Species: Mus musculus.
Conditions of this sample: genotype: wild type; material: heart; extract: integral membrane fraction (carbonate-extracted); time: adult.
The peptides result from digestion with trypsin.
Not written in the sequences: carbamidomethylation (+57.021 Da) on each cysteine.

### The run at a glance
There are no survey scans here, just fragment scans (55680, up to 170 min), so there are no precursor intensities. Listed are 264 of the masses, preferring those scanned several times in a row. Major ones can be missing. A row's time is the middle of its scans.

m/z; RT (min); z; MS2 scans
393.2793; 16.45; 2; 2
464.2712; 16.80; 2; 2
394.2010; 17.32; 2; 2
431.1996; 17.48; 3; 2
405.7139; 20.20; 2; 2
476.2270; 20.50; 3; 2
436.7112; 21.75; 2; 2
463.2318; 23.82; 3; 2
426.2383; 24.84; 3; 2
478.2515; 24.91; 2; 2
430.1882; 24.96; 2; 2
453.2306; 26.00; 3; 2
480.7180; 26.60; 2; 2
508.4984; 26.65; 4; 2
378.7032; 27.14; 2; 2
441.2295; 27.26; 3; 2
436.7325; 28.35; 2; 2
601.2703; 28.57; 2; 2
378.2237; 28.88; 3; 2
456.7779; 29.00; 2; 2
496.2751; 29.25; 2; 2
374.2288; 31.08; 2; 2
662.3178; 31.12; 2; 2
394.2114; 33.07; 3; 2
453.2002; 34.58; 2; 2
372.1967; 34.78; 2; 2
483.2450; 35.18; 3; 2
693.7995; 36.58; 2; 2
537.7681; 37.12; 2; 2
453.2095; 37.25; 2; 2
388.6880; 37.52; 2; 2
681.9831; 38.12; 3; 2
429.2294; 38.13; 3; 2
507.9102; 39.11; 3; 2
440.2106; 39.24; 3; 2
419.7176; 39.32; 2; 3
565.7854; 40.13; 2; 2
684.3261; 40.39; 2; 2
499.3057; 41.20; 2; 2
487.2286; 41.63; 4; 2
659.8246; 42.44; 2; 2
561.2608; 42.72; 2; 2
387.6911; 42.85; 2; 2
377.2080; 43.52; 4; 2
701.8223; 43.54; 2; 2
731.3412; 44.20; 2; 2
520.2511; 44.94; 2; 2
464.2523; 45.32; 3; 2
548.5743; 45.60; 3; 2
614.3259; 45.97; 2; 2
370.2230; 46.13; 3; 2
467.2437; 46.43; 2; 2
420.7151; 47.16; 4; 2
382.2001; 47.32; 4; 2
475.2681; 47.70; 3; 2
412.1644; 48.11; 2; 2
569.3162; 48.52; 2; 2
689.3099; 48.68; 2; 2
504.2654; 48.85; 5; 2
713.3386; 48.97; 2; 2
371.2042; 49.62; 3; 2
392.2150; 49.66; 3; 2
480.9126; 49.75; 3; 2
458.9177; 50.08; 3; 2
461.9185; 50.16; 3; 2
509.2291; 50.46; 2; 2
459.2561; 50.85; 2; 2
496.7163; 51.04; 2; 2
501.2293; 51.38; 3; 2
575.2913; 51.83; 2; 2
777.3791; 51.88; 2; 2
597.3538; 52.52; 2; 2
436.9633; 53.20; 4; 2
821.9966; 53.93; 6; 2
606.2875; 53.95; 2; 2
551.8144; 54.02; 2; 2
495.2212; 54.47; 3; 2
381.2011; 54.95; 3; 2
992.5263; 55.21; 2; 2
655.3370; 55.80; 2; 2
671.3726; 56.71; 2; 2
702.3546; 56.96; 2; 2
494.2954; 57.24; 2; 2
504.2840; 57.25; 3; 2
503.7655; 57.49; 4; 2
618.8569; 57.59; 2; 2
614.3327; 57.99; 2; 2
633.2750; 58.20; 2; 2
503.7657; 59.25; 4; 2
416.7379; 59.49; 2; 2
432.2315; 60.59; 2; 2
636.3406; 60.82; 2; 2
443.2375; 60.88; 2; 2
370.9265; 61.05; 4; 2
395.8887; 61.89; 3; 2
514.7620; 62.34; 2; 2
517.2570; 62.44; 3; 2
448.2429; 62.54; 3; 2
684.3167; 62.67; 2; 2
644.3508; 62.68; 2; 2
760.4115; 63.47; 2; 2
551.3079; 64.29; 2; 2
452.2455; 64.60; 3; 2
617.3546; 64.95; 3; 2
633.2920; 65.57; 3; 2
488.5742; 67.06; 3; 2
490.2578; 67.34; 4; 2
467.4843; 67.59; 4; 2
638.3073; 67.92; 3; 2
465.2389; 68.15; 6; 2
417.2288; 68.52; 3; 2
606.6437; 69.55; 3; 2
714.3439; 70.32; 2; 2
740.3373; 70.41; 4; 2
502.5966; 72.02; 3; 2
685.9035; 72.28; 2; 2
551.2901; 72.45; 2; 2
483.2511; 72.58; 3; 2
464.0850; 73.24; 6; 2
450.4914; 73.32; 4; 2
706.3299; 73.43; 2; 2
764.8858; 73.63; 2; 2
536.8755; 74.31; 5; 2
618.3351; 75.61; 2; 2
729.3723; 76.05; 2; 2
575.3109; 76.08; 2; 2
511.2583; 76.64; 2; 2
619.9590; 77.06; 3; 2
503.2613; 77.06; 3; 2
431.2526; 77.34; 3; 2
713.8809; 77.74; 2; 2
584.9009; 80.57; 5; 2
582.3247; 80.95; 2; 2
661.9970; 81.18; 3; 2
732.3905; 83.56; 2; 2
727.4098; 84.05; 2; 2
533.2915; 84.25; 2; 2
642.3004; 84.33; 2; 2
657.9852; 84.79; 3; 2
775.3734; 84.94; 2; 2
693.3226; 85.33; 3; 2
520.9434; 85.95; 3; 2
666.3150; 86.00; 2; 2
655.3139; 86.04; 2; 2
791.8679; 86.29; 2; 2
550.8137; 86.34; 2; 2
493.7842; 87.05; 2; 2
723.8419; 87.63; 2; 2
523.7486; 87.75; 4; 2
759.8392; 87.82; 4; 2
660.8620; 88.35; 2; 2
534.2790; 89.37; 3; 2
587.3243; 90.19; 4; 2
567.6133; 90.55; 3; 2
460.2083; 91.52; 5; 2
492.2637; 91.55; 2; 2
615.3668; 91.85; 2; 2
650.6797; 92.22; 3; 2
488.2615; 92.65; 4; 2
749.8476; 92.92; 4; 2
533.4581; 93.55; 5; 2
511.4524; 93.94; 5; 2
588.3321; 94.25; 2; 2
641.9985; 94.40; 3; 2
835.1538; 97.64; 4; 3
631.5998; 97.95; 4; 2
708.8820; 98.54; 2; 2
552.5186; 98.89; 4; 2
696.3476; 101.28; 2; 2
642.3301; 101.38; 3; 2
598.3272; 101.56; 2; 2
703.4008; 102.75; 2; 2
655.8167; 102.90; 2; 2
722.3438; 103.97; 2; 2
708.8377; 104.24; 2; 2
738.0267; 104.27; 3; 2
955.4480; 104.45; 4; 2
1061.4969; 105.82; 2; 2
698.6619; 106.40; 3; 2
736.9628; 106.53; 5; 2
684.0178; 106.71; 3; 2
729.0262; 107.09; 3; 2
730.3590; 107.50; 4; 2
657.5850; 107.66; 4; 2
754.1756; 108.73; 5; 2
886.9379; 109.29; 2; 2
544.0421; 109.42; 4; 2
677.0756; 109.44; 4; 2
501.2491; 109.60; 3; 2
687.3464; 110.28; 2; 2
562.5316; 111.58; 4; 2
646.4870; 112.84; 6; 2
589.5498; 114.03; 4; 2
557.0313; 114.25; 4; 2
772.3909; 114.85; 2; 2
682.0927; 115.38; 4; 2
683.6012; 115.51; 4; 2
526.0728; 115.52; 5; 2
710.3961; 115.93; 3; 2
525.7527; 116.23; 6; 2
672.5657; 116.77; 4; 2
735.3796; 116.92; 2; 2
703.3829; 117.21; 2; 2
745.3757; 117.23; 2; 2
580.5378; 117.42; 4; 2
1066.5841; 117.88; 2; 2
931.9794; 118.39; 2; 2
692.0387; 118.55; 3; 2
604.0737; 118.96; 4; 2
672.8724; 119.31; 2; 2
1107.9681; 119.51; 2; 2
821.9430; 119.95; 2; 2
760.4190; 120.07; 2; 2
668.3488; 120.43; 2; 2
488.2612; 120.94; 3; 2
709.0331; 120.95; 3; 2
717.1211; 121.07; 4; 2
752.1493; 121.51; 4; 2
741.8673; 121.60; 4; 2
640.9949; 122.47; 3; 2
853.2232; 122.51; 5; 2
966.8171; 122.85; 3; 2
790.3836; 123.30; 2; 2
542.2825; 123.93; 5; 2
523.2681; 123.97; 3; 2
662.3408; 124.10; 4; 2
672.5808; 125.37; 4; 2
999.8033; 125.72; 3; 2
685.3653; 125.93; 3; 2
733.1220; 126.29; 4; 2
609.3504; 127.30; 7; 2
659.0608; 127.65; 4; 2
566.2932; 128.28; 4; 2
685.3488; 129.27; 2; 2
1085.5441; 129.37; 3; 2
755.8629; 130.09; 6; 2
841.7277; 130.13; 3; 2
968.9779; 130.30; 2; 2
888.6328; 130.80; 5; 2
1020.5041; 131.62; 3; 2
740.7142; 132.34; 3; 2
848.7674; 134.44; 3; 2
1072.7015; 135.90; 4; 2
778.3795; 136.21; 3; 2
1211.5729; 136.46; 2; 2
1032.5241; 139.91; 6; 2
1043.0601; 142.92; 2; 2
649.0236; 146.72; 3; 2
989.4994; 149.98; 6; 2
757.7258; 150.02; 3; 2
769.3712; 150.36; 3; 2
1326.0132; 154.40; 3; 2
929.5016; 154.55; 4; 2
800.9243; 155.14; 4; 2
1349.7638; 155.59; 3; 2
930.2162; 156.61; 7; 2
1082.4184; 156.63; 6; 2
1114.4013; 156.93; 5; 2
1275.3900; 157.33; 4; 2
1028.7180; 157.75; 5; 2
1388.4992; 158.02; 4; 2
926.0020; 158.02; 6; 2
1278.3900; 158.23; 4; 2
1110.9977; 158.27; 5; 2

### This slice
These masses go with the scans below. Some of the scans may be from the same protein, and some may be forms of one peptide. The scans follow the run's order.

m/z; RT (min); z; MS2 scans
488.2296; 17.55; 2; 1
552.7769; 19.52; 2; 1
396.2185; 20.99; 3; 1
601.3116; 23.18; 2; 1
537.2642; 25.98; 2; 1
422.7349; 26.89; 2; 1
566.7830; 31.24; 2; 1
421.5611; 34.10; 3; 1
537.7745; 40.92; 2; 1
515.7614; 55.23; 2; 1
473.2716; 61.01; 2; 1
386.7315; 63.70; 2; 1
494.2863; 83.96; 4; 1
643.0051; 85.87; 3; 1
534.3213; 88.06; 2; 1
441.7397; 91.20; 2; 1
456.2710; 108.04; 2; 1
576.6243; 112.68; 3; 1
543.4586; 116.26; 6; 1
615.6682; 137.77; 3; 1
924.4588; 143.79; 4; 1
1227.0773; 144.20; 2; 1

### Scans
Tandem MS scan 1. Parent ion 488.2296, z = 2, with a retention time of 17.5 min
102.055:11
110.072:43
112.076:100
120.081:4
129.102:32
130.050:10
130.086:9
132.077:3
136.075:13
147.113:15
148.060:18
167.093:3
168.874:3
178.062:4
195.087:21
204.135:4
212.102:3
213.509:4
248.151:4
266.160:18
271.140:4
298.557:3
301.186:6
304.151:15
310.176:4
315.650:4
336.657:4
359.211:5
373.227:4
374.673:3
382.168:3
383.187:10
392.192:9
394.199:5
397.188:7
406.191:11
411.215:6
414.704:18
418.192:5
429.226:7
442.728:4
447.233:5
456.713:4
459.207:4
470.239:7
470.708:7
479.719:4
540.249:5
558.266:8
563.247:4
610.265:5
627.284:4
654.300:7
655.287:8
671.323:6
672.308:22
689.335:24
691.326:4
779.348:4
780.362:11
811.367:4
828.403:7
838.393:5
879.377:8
Labelled peaks: 102.055 = Imm-E, 110.072 = Imm-H, 130.050 = y1-18, 136.075 = Imm-Y, 148.060 = y1, 248.151 = b2-18, 266.160 = b2, 304.151 = y2, 336.657 = b5^2, 406.191 = b6-17^2, 411.215 = b3-18, 414.704 = b6^2, 418.192 = y3, 429.226 = b3, 479.719 = precursor-17^2, 540.249 = b4-18, 558.266 = b4, 563.247 = int(YENK(fo)), 654.300 = b5-18, 655.287 = b5-17, 672.308 = b5, 811.367 = b6-17, 828.403 = b6, 838.393 = y6
Matches:
- HKYENK(fo)E [probable, 90%]
Source protein: Cytochrome b-c1 complex subunit 9 (Uqcr10, Q8R1I1)

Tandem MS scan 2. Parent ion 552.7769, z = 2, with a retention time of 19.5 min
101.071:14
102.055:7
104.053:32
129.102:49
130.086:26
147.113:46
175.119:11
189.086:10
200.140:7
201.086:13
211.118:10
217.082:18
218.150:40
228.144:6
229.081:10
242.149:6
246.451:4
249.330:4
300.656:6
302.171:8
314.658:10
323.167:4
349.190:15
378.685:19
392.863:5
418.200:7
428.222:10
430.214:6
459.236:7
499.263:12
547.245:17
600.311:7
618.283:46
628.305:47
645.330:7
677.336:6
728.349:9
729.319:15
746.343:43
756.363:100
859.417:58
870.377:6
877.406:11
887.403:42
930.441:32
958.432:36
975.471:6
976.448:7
Labelled peaks: 101.071 = Imm-Q, 102.055 = Imm-E, 104.053 = Imm-M, 129.102 = y1-18, 130.086 = y1-17, 147.113 = y1, 200.140 = y2-18, 201.086 = int(AE), 211.118 = b2-17, 218.150 = y2, 228.144 = b2, 314.658 = b6^2, 349.190 = y3, 378.685 = b7^2, 428.222 = b4, 459.236 = y4-18, 499.263 = b5, 600.311 = a6, 628.305 = b6, 677.336 = y6, 756.363 = b7, 870.377 = b8-17, 877.406 = y8, 887.403 = b8, 930.441 = a9, 958.432 = b9
Matches:
- ARAEAEQMAK [secure, 99%]
Source protein: Flotillin-1 (Flot1, O08917)

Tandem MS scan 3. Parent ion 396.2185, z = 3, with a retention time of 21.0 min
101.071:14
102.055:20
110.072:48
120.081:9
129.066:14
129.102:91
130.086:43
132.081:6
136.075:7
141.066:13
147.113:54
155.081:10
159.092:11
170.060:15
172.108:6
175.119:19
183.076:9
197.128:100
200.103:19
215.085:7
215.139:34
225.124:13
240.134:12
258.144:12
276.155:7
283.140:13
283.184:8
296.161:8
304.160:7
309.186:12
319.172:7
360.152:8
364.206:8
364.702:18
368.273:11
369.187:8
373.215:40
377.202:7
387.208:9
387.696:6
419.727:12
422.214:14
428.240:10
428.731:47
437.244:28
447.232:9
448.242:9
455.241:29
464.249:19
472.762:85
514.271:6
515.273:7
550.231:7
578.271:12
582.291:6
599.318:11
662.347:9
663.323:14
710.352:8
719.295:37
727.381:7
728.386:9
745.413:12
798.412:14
Labelled peaks: no ion series assigned
Matches: none found

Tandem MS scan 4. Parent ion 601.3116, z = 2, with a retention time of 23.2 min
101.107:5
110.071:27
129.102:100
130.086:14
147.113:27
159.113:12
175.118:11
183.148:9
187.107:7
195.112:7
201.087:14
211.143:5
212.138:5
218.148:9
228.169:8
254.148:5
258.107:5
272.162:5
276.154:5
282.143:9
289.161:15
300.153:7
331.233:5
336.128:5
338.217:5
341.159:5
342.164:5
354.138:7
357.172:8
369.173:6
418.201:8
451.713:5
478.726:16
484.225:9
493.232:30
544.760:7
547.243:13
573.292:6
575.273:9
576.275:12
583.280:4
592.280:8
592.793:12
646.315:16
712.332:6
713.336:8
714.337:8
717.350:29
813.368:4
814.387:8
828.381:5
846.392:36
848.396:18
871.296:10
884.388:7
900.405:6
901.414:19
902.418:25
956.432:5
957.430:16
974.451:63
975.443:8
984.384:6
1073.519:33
Labelled peaks: 101.107 = a1, 175.118 = y1, 211.143 = b2-17, 228.169 = b2, 282.143 = int(EAV-18), 289.161 = y2, 300.153 = int(EAV), 338.217 = b3-18, 418.201 = y3, 478.726 = y8-18^2, 547.243 = y4, 592.793 = precursor-17^2, 646.315 = y5, 717.350 = y6, 828.381 = y7-18, 846.392 = y7, 956.432 = y8-18, 957.430 = y8-17, 974.451 = y8, 1073.519 = y9
Matches:
- KVQEAVEENR [secure, 99%]
Source protein: Glycerol kinase (Gk, Q64516)

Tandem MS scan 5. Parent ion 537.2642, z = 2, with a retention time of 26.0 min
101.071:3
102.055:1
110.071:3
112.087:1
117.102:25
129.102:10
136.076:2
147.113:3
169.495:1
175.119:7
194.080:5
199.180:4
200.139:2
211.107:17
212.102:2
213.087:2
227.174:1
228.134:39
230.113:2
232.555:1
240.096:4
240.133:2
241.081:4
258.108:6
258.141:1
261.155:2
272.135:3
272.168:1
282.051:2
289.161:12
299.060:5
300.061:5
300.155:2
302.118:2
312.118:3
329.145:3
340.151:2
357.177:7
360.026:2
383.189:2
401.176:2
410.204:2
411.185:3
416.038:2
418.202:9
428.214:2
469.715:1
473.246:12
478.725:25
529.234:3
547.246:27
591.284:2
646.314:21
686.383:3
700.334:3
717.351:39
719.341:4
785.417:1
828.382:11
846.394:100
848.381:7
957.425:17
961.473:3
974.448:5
Compared with scan 4, this peptide measures about 128.09 Da lighter. Recurring here: that scan's y1, y2, y3, y4, y5, y6, y7 and y8.
Labelled peaks: 101.071 = Imm-Q, 102.055 = Imm-E, 112.087 = Imm-R-17, 175.119 = y1, 200.139 = a2, 211.107 = b2-17, 228.134 = b2, 230.113 = int(QE-28), 240.096 = int(QE-18), 258.108 = int(QE), 272.135 = y2-17, 289.161 = y2, 300.155 = int(EAV), 329.145 = int(QEA), 340.151 = b3-17, 357.177 = b3, 401.176 = y3-17, 410.204 = b4-18, 411.185 = b4-17, 418.202 = y3, 428.214 = b4, 478.725 = y8-18^2, 529.234 = y4-18, 547.246 = y4, 646.314 = y5, 717.351 = y6, 828.382 = y7-18, 846.394 = y7, 957.425 = y8-17, 974.448 = y8
Matches:
- VQEAVEENR [secure, 99%]
Source protein: Glycerol kinase (Gk, Q64516)

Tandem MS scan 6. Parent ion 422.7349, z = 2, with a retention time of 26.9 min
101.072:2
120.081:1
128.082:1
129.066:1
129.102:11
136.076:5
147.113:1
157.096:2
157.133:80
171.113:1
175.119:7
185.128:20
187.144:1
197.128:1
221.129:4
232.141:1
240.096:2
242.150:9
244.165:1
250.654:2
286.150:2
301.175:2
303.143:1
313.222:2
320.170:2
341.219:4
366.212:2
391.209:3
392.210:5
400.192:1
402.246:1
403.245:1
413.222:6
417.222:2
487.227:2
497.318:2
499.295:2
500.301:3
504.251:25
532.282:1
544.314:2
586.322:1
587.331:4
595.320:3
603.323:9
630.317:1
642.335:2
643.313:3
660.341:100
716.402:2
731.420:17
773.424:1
Labelled peaks: 101.072 = Imm-Q, 129.102 = int(GV-28), 157.096 = int(GV), 157.133 = a2, 171.113 = int(IG), 175.119 = y1, 185.128 = b2, 242.150 = b3, 286.150 = y2-17, 313.222 = a4, 341.219 = b4, 400.192 = y3-17, 417.222 = y3, 487.227 = y4-17, 504.251 = y4, 603.323 = y5, 642.335 = y6-18, 643.313 = y6-17, 660.341 = y6, 773.424 = y7
Matches:
- AIGVSNQR [secure, 99%]
Source protein: Glycerol kinase (Gk, Q64516) (or a close relative)

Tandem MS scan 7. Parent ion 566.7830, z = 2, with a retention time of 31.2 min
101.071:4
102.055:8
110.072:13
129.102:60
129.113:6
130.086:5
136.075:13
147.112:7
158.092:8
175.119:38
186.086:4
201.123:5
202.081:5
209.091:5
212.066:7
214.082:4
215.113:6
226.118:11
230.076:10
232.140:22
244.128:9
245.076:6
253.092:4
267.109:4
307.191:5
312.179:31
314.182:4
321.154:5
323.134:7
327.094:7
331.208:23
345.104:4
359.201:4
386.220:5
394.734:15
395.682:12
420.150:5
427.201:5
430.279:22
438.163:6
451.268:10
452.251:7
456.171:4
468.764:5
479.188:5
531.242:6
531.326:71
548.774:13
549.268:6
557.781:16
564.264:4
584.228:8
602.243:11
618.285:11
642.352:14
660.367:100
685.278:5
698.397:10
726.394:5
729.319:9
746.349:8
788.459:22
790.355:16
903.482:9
Labelled peaks: 102.055 = Imm-E, 129.113 = Imm-R, 158.092 = y1-17, 175.119 = y1, 201.123 = int(TV), 202.081 = a2, 212.066 = b2-18, 215.113 = y2-17, 230.076 = b2, 232.140 = y2, 244.128 = int(DK), 314.182 = y3-17, 327.094 = b3-18, 331.208 = y3, 345.104 = b3, 386.220 = y7-17^2, 394.734 = y7^2, 430.279 = y4, 452.251 = y8^2, 456.171 = b4-17, 531.326 = y5, 557.781 = precursor-18^2, 584.228 = b5-18, 602.243 = b5, 642.352 = y6-18, 660.367 = y6, 685.278 = b6-18, 788.459 = y7, 903.482 = y8
Matches:
- (fo)-SNDKETVVGR [probable, 85%]
- other [outside chance, 15%]
Source protein: Cation-dependent mannose-6-phosphate receptor (M6pr, P24668)

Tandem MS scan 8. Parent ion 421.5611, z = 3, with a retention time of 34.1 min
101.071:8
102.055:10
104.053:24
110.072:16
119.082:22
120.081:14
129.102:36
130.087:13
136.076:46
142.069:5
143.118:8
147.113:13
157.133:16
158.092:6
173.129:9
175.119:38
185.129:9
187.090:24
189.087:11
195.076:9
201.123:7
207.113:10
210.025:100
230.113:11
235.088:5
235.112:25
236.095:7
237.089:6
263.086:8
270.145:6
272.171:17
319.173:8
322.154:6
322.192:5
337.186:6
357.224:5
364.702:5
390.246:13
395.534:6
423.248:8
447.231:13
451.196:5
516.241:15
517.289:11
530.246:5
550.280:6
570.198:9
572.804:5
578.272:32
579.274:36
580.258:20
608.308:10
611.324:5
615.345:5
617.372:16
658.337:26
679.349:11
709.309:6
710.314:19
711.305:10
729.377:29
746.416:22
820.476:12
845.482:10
Labelled peaks: 101.071 = Imm-Q, 102.055 = Imm-E, 158.092 = y1-17, 175.119 = y1, 230.113 = b2, 364.702 = y6-18^2, 390.246 = y3, 423.248 = y7^2, 517.289 = y9^2, 572.804 = y10-17^2, 617.372 = y5, 746.416 = y6, 845.482 = y7
Matches:
- TQSTVENLSKR [secure, 99%]
Source protein: Glycerol kinase (Gk, Q64516)
Apparently also in the isolation window: MMMQSGR (2+, m/z 420.68): 263.086 = b2, 319.173 = y3, 447.231 = y4, 578.272 = y5, 709.309 = y6

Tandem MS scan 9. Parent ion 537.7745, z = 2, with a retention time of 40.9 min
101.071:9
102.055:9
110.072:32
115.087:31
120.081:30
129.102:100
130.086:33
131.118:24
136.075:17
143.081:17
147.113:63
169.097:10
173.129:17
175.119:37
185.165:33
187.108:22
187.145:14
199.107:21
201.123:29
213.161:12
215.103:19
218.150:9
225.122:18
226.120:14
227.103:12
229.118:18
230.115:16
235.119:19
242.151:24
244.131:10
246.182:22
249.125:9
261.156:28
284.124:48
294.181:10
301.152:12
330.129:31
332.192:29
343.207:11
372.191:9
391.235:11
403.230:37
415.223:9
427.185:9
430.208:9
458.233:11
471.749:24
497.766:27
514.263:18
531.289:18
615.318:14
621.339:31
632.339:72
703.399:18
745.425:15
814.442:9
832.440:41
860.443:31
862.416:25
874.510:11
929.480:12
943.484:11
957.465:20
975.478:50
Labelled peaks: 101.071 = Imm-Q, 129.102 = y1-18, 130.086 = y1-17, 147.113 = y1, 187.108 = a2, 215.103 = b2, 244.131 = y2-17, 261.156 = y2, 301.152 = int(TQA), 330.129 = b3, 332.192 = y3, 403.230 = y4, 514.263 = y5-17, 531.289 = y5, 632.339 = y6, 745.425 = y7, 860.443 = y8, 957.465 = y9-18, 975.478 = y9
Matches:
- VS(fo)DLTQAANK [probable, 85%]
- (fo)-VSDLTQAANK [outside chance, 5%]
The fragments leave the site open.
Source protein: Desmin (Des, P31001)

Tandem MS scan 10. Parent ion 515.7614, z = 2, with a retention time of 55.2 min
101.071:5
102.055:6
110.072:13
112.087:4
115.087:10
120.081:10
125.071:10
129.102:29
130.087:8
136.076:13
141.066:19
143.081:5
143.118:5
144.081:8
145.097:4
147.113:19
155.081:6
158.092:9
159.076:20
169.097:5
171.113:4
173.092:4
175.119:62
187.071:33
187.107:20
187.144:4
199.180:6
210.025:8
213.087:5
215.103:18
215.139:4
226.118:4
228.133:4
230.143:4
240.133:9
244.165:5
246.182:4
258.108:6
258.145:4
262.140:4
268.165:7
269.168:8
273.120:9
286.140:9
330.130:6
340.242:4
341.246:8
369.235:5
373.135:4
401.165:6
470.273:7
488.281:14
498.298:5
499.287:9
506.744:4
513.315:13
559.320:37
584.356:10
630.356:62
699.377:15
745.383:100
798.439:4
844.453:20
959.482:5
Labelled peaks: 112.087 = Imm-R-17, 115.087 = int(AA-28), 143.081 = int(AA), 158.092 = y1-17, 159.076 = a2, 175.119 = y1, 187.071 = b2, 187.107 = int(DV-28), 215.103 = int(DV), 258.108 = int(DAA), 258.145 = a3, 286.140 = b3, 330.130 = int(DVD), 401.165 = b4, 470.273 = y4-18, 488.281 = y4, 559.320 = y5, 630.356 = y6, 745.383 = y7, 844.453 = y8, 959.482 = y9
Matches:
- ADVDAAT(fo)LAR [probable, 85%]
- other [outside chance, 15%]
Source protein: Desmin (Des, P31001)

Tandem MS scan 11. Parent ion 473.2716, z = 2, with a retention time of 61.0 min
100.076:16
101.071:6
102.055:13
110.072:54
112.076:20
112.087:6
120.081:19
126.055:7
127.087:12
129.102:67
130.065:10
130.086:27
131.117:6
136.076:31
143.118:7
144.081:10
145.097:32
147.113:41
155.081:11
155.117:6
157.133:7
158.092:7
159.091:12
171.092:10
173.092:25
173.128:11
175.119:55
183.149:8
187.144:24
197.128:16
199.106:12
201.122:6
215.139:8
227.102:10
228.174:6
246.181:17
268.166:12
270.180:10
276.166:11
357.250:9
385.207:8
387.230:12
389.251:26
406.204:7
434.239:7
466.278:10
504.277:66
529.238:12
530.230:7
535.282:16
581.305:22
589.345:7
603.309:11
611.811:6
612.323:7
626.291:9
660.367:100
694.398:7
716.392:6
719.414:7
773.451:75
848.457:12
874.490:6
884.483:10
Labelled peaks: 102.055 = Imm-E, 112.087 = Imm-R-17, 129.102 = y1-18, 130.086 = y1-17, 145.097 = a2, 147.113 = y1, 155.081 = b2-18, 173.092 = b2, 246.181 = y2, 268.166 = b3-18, 387.230 = y6^2, 660.367 = y5, 773.451 = y6
Matches:
- TALEREVK [probable, 85%]
- other [outside chance, 15%]
Source protein: Coiled-coil domain containing 170 (Ccdc170, D3YXL0)

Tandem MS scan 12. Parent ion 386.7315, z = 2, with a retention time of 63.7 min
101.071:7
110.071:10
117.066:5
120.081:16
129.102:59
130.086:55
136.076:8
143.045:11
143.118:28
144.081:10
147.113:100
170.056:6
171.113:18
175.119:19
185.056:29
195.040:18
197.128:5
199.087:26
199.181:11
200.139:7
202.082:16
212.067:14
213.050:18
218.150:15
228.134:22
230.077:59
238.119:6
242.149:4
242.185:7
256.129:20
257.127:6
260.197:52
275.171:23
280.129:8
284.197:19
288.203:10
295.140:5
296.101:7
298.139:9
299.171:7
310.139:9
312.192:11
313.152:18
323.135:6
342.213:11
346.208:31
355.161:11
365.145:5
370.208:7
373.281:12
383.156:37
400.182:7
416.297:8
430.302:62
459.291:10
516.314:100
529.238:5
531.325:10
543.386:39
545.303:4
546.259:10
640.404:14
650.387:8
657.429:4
Labelled peaks: 129.102 = y1-18, 130.086 = y1-17, 143.118 = int(LG-28), 147.113 = y1, 171.113 = int(LG), 200.139 = int(NL-28), 202.082 = a2, 212.067 = b2-18, 213.050 = b2-17, 228.134 = int(NL), 230.077 = b2, 242.185 = y2-18, 260.197 = y2, 284.197 = int(LGI), 373.281 = y3, 383.156 = b4-17, 400.182 = b4, 430.302 = y4, 543.386 = y5, 640.404 = y6-17, 657.429 = y6
Matches:
- DNLGIIK [secure, 99%]
Source protein: Glycerol kinase (Gk, Q64516)

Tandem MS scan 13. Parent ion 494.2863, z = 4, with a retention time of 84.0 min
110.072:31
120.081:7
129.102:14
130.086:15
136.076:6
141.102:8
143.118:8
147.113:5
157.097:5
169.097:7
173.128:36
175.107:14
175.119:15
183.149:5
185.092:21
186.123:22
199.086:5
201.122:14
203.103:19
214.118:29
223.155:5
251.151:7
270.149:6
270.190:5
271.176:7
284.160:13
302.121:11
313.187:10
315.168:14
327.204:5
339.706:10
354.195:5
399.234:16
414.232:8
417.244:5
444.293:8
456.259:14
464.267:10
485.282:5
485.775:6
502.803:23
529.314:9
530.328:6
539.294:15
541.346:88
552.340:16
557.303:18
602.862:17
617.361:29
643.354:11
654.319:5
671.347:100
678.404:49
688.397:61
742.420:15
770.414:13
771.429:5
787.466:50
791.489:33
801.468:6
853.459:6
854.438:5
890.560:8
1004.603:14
Labelled peaks: 110.072 = Imm-H, 173.128 = int(VT-28), 175.119 = y1, 186.123 = int(NV-28), 201.122 = int(VT), 214.118 = int(NV), 223.155 = int(LH-28), 251.151 = int(LH), 270.149 = b5-18^2, 270.190 = b2, 271.176 = y5^2, 313.187 = int(VNV), 315.168 = int(TNV), 327.204 = int(NVL), 339.706 = y6^2, 399.234 = b3, 414.232 = int(NVTV), 444.293 = y4, 456.259 = b4, 485.775 = b9^2, 502.803 = y9^2, 539.294 = b5-18, 541.346 = y5, 552.340 = y10^2, 557.303 = b5, 602.862 = y11^2, 643.354 = a6, 654.319 = b6-17, 671.347 = b6, 678.404 = y6, 742.420 = a7, 770.414 = b7, 791.489 = y7, 853.459 = b8-18, 854.438 = b8-17, 890.560 = y8, 1004.603 = y9
Matches:
- RLEGTNVTVNVLHPGIVR [secure, 99%]
Source protein: Retinol dehydrogenase 14 (Rdh14, Q9ERI6)
Apparently also in the isolation window: TTVASLLER (2+, m/z 495.28): 203.103 = b2, 417.244 = y3, 530.328 = y4, 617.361 = y5, 688.397 = y6, 787.466 = y7

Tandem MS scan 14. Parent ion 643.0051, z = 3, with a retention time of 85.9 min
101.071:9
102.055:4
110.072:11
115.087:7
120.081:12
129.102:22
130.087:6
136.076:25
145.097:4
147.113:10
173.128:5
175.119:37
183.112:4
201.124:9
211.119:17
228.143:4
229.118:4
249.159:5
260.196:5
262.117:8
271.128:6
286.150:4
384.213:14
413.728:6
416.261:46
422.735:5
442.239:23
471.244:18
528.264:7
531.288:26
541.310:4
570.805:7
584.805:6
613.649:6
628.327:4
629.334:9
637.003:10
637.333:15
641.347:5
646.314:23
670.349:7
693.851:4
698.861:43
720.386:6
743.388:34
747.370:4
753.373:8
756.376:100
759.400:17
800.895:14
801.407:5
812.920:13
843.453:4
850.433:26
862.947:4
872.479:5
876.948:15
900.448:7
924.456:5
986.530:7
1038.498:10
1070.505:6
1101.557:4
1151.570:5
Labelled peaks: 101.071 = Imm-Q, 102.055 = Imm-E, 175.119 = y1, 201.124 = int(VE-28), 211.119 = b2-17, 228.143 = b2, 229.118 = int(VE), 286.150 = y2-17, 413.728 = b7^2, 416.261 = y3, 442.239 = b4, 471.244 = b8^2, 528.264 = b9^2, 531.288 = y4, 541.310 = b5, 584.805 = b10^2, 629.334 = y10^2, 637.003 = precursor-18^3, 637.333 = precursor-17^3, 641.347 = b11^2, 646.314 = y5, 670.349 = b6, 693.851 = y11^2, 698.861 = b12^2, 743.388 = y12^2, 747.370 = b13-18^2, 756.376 = b13^2, 759.400 = y6, 800.895 = y13^2, 812.920 = b14^2, 850.433 = y14^2, 872.479 = y7, 876.948 = b15^2, 924.456 = b8-17, 986.530 = y8, 1038.498 = b9-17, 1101.557 = y9, 1151.570 = b10-17
Matches:
- ARVDVERDNLIDDLQR [secure, 99%]
Source protein: Desmin (Des, P31001)

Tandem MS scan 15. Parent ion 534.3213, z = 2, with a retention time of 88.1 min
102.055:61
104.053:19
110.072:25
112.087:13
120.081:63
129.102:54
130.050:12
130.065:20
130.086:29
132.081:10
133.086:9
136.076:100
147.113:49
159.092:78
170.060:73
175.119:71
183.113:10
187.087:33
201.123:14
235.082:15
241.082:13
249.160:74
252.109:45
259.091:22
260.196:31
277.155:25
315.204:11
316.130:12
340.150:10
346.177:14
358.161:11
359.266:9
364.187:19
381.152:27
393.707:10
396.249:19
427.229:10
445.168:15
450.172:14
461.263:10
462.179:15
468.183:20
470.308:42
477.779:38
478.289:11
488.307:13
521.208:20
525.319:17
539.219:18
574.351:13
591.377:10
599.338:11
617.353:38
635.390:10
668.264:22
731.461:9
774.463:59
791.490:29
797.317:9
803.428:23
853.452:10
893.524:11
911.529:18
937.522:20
Labelled peaks: 112.087 = Imm-R-17, 120.081 = Imm-F, 136.076 = Imm-Y, 175.119 = y1, 249.160 = a2, 277.155 = b2, 346.177 = b3-18, 364.187 = b3, 396.249 = y6^2, 461.263 = y3-17, 477.779 = y7^2, 478.289 = y3, 525.319 = precursor-18^2, 574.351 = y4-17, 591.377 = y4, 774.463 = y6-17, 791.490 = y6, 893.524 = b7, 937.522 = y7-17
Matches:
- LYSLLFRR [secure, 98%]
Source protein: Cytochrome b-c1 complex subunit 9 (Uqcr10, Q8R1I1)

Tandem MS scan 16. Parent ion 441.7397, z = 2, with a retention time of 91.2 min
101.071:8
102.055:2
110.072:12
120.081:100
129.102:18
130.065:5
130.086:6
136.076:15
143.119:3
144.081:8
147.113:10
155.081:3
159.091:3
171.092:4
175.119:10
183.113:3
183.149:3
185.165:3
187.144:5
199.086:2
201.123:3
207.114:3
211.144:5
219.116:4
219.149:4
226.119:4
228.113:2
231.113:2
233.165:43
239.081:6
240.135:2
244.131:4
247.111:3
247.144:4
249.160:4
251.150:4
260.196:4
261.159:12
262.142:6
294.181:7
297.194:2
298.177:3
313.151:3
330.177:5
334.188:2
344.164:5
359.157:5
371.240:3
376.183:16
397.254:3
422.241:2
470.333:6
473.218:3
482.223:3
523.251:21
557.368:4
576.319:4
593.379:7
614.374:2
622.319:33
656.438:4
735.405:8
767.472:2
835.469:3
Labelled peaks: 120.081 = Imm-F, 129.102 = y1-18, 130.086 = y1-17, 147.113 = y1, 219.149 = int(VF-28), 233.165 = a2, 244.131 = y2-18, 247.144 = int(VF), 261.159 = b2, 262.142 = y2, 359.157 = y3-17, 376.183 = y3, 523.251 = y4, 622.319 = y5, 735.405 = y6
Matches:
- FLVFNS(fo)K [probable, 85%]
- other [outside chance, 15%]
Source protein: Glycerol kinase (Gk, Q64516) (or a close relative)

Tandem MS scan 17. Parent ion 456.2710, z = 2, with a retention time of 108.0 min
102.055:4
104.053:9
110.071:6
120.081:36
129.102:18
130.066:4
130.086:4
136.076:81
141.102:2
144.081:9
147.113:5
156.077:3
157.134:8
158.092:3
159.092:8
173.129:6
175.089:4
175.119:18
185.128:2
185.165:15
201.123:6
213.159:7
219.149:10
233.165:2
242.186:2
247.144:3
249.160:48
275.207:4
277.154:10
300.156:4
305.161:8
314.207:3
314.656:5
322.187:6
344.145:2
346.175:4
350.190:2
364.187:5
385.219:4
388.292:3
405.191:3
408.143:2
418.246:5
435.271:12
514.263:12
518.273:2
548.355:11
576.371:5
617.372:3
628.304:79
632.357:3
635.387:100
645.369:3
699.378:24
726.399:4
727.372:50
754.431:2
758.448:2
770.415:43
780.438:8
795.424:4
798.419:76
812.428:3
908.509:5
Compared with scan 15, this peptide measures about 156.10 Da lighter. The peaks in common include that scan's b2, b3 and y1. Shifted by that mass: that scan's y3 to 322.187 (y2 here), y4 to 435.271 (y3 here), y6 to 635.387 (y5 here).
Labelled peaks: 120.081 = Imm-F, 136.076 = Imm-Y, 158.092 = y1-17, 173.129 = int(SL-28), 175.119 = y1, 201.123 = int(SL), 249.160 = a2, 277.154 = b2, 305.161 = y2-17, 314.207 = int(SLL), 322.187 = y2, 346.175 = b3-18, 364.187 = b3, 418.246 = y3-17, 435.271 = y3, 548.355 = y4, 617.372 = y5-18, 635.387 = y5, 780.438 = y6-18
Matches:
- LYSLLFR [secure, 98%]
Source protein: Cytochrome b-c1 complex subunit 9 (Uqcr10, Q8R1I1)

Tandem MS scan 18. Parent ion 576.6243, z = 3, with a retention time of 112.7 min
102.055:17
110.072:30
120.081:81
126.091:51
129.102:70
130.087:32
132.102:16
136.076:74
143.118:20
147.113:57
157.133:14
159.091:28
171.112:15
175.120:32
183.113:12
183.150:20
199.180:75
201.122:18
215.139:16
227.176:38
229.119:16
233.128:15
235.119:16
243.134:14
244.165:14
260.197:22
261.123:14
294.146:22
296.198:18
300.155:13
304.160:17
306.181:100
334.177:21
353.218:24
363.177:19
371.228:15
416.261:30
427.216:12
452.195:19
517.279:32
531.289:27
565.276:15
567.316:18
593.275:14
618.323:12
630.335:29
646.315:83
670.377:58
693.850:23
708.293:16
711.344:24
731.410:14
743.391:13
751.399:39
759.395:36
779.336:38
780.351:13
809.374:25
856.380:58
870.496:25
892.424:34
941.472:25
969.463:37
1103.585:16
Against scan 14, this peptide measures about 199.14 Da lighter. The peaks in common include scan 14's y1, y3, y4, y5, y6, y11^2 and y12^2.
Labelled peaks: 102.055 = Imm-E, 175.120 = y1, 416.261 = y3, 531.289 = y4, 646.315 = y5, 693.850 = y11^2, 743.391 = y12^2, 759.395 = y6, 856.380 = b7, 941.472 = a8, 969.463 = b8
Matches:
- (fo)-VDVERDNLIDDLQR [probable, 85%]
- other [outside chance, 15%]
Source protein: Desmin (Des, P31001)

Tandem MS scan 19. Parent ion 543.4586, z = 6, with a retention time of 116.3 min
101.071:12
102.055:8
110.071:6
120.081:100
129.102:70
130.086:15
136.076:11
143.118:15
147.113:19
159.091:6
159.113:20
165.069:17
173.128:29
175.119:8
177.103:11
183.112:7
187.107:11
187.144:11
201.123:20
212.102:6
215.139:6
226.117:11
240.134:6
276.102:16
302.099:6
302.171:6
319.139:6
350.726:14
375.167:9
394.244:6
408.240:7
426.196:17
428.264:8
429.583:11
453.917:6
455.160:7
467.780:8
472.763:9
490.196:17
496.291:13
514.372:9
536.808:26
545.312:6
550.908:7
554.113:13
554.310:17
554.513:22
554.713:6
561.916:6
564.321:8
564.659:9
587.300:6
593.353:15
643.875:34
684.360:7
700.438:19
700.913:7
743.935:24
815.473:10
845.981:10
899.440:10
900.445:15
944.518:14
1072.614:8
Labelled peaks: 101.071 = Imm-Q, 102.055 = Imm-E, 110.071 = Imm-H, 136.076 = Imm-Y, 175.119 = y1, 187.144 = a2, 215.139 = b2, 408.240 = y6^2, 472.763 = y7^2, 536.808 = y8^2, 815.473 = y6, 944.518 = y7, 1072.614 = y8
Matches:
- TLVQQLYTTLCIEQHQLNKER(me)ELVER [outside chance, 15%]
- TLVQQLYTTLCIEQHQLNKERE(me)LVER [outside chance, 10%]
- TLVQQLYTTLCIEQHQLNKERELVE(me)R [outside chance, 10%]
- other [favoured, 65%]
The fragments leave the site open.
Source protein: Calcium uniporter protein, mitochondrial (Mcu, Q3UMR5), if the peptide is right

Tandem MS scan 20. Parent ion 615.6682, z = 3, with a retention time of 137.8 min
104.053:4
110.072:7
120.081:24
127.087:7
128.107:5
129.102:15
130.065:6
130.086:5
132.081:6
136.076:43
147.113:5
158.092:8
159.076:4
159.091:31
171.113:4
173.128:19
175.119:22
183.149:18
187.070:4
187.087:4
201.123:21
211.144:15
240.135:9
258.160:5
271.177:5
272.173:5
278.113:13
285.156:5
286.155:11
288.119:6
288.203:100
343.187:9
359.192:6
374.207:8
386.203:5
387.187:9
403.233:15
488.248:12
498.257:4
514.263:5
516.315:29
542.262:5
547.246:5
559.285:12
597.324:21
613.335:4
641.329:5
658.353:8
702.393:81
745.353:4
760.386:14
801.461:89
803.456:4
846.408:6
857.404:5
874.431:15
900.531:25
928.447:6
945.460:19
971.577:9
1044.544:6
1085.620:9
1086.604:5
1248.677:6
Labelled peaks: 136.076 = Imm-Y, 158.092 = y1-17, 159.076 = int(TG), 159.091 = Imm-W, 171.113 = int(AV), 173.128 = a2, 175.119 = y1, 183.149 = int(PL-28), 187.070 = int(GE), 201.123 = b2, 211.144 = int(PL), 240.135 = b3-18, 258.160 = int(VW-28), 271.177 = y2-17, 278.113 = int(YN), 285.156 = int(NAV), 286.155 = int(VW), 288.119 = int(TGE), 288.203 = y2, 343.187 = y5-17^2, 359.192 = a4, 374.207 = int(PLY), 386.203 = y3-17, 387.187 = b4, 403.233 = y3, 488.248 = int(PLYN), 514.263 = int(VWLD), 516.315 = y4, 559.285 = int(PLYNA), 597.324 = b6, 658.353 = int(PLYNAV), 702.393 = y5, 760.386 = b7, 801.461 = y6, 857.404 = b8-17, 874.431 = b8, 900.531 = y7, 928.447 = b9-17, 945.460 = b9, 1044.544 = b10, 1085.620 = y9, 1248.677 = y10
Matches:
- VTGEPLYNAVVWLDLR [secure, 99%]
Source protein: Glycerol kinase (Gk, Q64516)

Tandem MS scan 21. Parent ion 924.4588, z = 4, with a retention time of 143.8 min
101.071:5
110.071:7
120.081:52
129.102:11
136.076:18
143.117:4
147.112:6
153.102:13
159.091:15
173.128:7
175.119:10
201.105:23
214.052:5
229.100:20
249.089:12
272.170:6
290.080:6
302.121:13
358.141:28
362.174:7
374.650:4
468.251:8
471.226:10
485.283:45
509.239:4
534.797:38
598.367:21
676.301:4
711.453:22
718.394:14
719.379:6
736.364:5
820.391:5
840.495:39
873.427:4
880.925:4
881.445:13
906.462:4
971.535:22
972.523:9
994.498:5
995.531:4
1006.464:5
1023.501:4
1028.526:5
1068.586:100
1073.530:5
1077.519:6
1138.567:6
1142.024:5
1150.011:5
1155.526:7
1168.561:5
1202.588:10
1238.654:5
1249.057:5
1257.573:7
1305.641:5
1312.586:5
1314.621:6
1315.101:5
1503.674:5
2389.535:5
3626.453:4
Labelled peaks: 110.071 = Imm-H, 120.081 = Imm-F, 159.091 = Imm-W, 175.119 = y1, 201.105 = int(PM-28), 229.100 = int(PM), 249.089 = b2, 290.080 = int(CE), 358.141 = int(PME), 362.174 = b3, 468.251 = y4-17, 471.226 = int(IPME), 485.283 = y4, 509.239 = b4, 534.797 = y9^2, 598.367 = y5, 711.453 = y6, 736.364 = b6, 840.495 = y7, 873.427 = b7, 880.925 = b14^2, 971.535 = y8, 1023.501 = y17-18^2, 1068.586 = y9, 1073.530 = b9, 1155.526 = b18^2, 1202.588 = b10, 1249.057 = b20-17^2, 1257.573 = b20^2, 1503.674 = b12
Matches:
- TM(ox)LFNIHSLEWDKELCEFFGIPMEILPNVR [secure, 99%]
Source protein: Glycerol kinase (Gk, Q64516)

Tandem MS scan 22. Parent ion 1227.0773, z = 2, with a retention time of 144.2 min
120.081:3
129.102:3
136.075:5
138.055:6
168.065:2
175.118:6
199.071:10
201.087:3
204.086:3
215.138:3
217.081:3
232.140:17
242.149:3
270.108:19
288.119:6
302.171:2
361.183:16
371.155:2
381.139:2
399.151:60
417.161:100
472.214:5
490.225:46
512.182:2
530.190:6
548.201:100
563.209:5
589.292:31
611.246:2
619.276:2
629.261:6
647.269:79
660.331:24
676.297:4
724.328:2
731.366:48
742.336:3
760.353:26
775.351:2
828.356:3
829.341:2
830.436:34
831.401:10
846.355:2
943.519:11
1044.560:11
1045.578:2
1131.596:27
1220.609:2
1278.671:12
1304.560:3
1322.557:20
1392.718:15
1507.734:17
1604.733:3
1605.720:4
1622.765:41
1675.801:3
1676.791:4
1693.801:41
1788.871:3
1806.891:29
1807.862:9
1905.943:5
Labelled peaks: no ion series assigned
Matches: no reliable match

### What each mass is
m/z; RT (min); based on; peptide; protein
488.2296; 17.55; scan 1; HKYENK(fo)E; Uqcr10
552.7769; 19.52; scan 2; ARAEAEQMAK; Flot1
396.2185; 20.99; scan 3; no label; -
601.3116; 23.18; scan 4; KVQEAVEENR; Gk
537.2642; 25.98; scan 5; VQEAVEENR; Gk
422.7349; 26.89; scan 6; AIGVSNQR; Gk (or a close relative)
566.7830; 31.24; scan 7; (fo)-SNDKETVVGR; M6pr
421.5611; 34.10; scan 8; TQSTVENLSKR; Gk
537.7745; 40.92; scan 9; VS(fo)DLTQAANK (site uncertain); Des
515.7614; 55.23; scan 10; ADVDAAT(fo)LAR; Des
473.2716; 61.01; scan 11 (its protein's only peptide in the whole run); TALEREVK; Ccdc170 (rests on one peptide)
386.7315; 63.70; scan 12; DNLGIIK; Gk
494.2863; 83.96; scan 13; RLEGTNVTVNVLHPGIVR; Rdh14
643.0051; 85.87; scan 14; ARVDVERDNLIDDLQR; Des
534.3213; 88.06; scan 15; LYSLLFRR; Uqcr10
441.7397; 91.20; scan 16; FLVFNS(fo)K; Gk (or a close relative)
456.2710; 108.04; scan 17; LYSLLFR; Uqcr10
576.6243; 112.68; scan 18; (fo)-VDVERDNLIDDLQR; Des
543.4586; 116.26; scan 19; TLVQQLYTTLCIEQHQLNKER(me)ELVER (only a guess); Mcu, if the peptide is right
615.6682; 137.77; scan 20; VTGEPLYNAVVWLDLR; Gk
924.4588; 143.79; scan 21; TM(ox)LFNIHSLEWDKELCEFFGIPMEILPNVR; Gk
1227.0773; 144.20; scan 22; no label; -

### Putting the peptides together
- Scans 1, 15 and 17: 3 peptides of Cytochrome b-c1 complex subunit 9 (Uqcr10, Q8R1I1). These scans cover residues 10-17 and 58-64 of its 64 residues.
- Scans 4, 5, 6, 8, 12, 16, 20 and 21: 8 peptides of Glycerol kinase (Gk, Q64516). These scans cover residues 25-31, 87-94, 103-129, 163-172, 205-234 and 340-346 of its 559 residues. 2 of the peptides could also come from a close relative.
- Scans 9, 10, 14 and 18: 4 peptides of Desmin (Des, P31001). These scans cover residues 173-188, 212-221 and 299-308 of its 469 residues.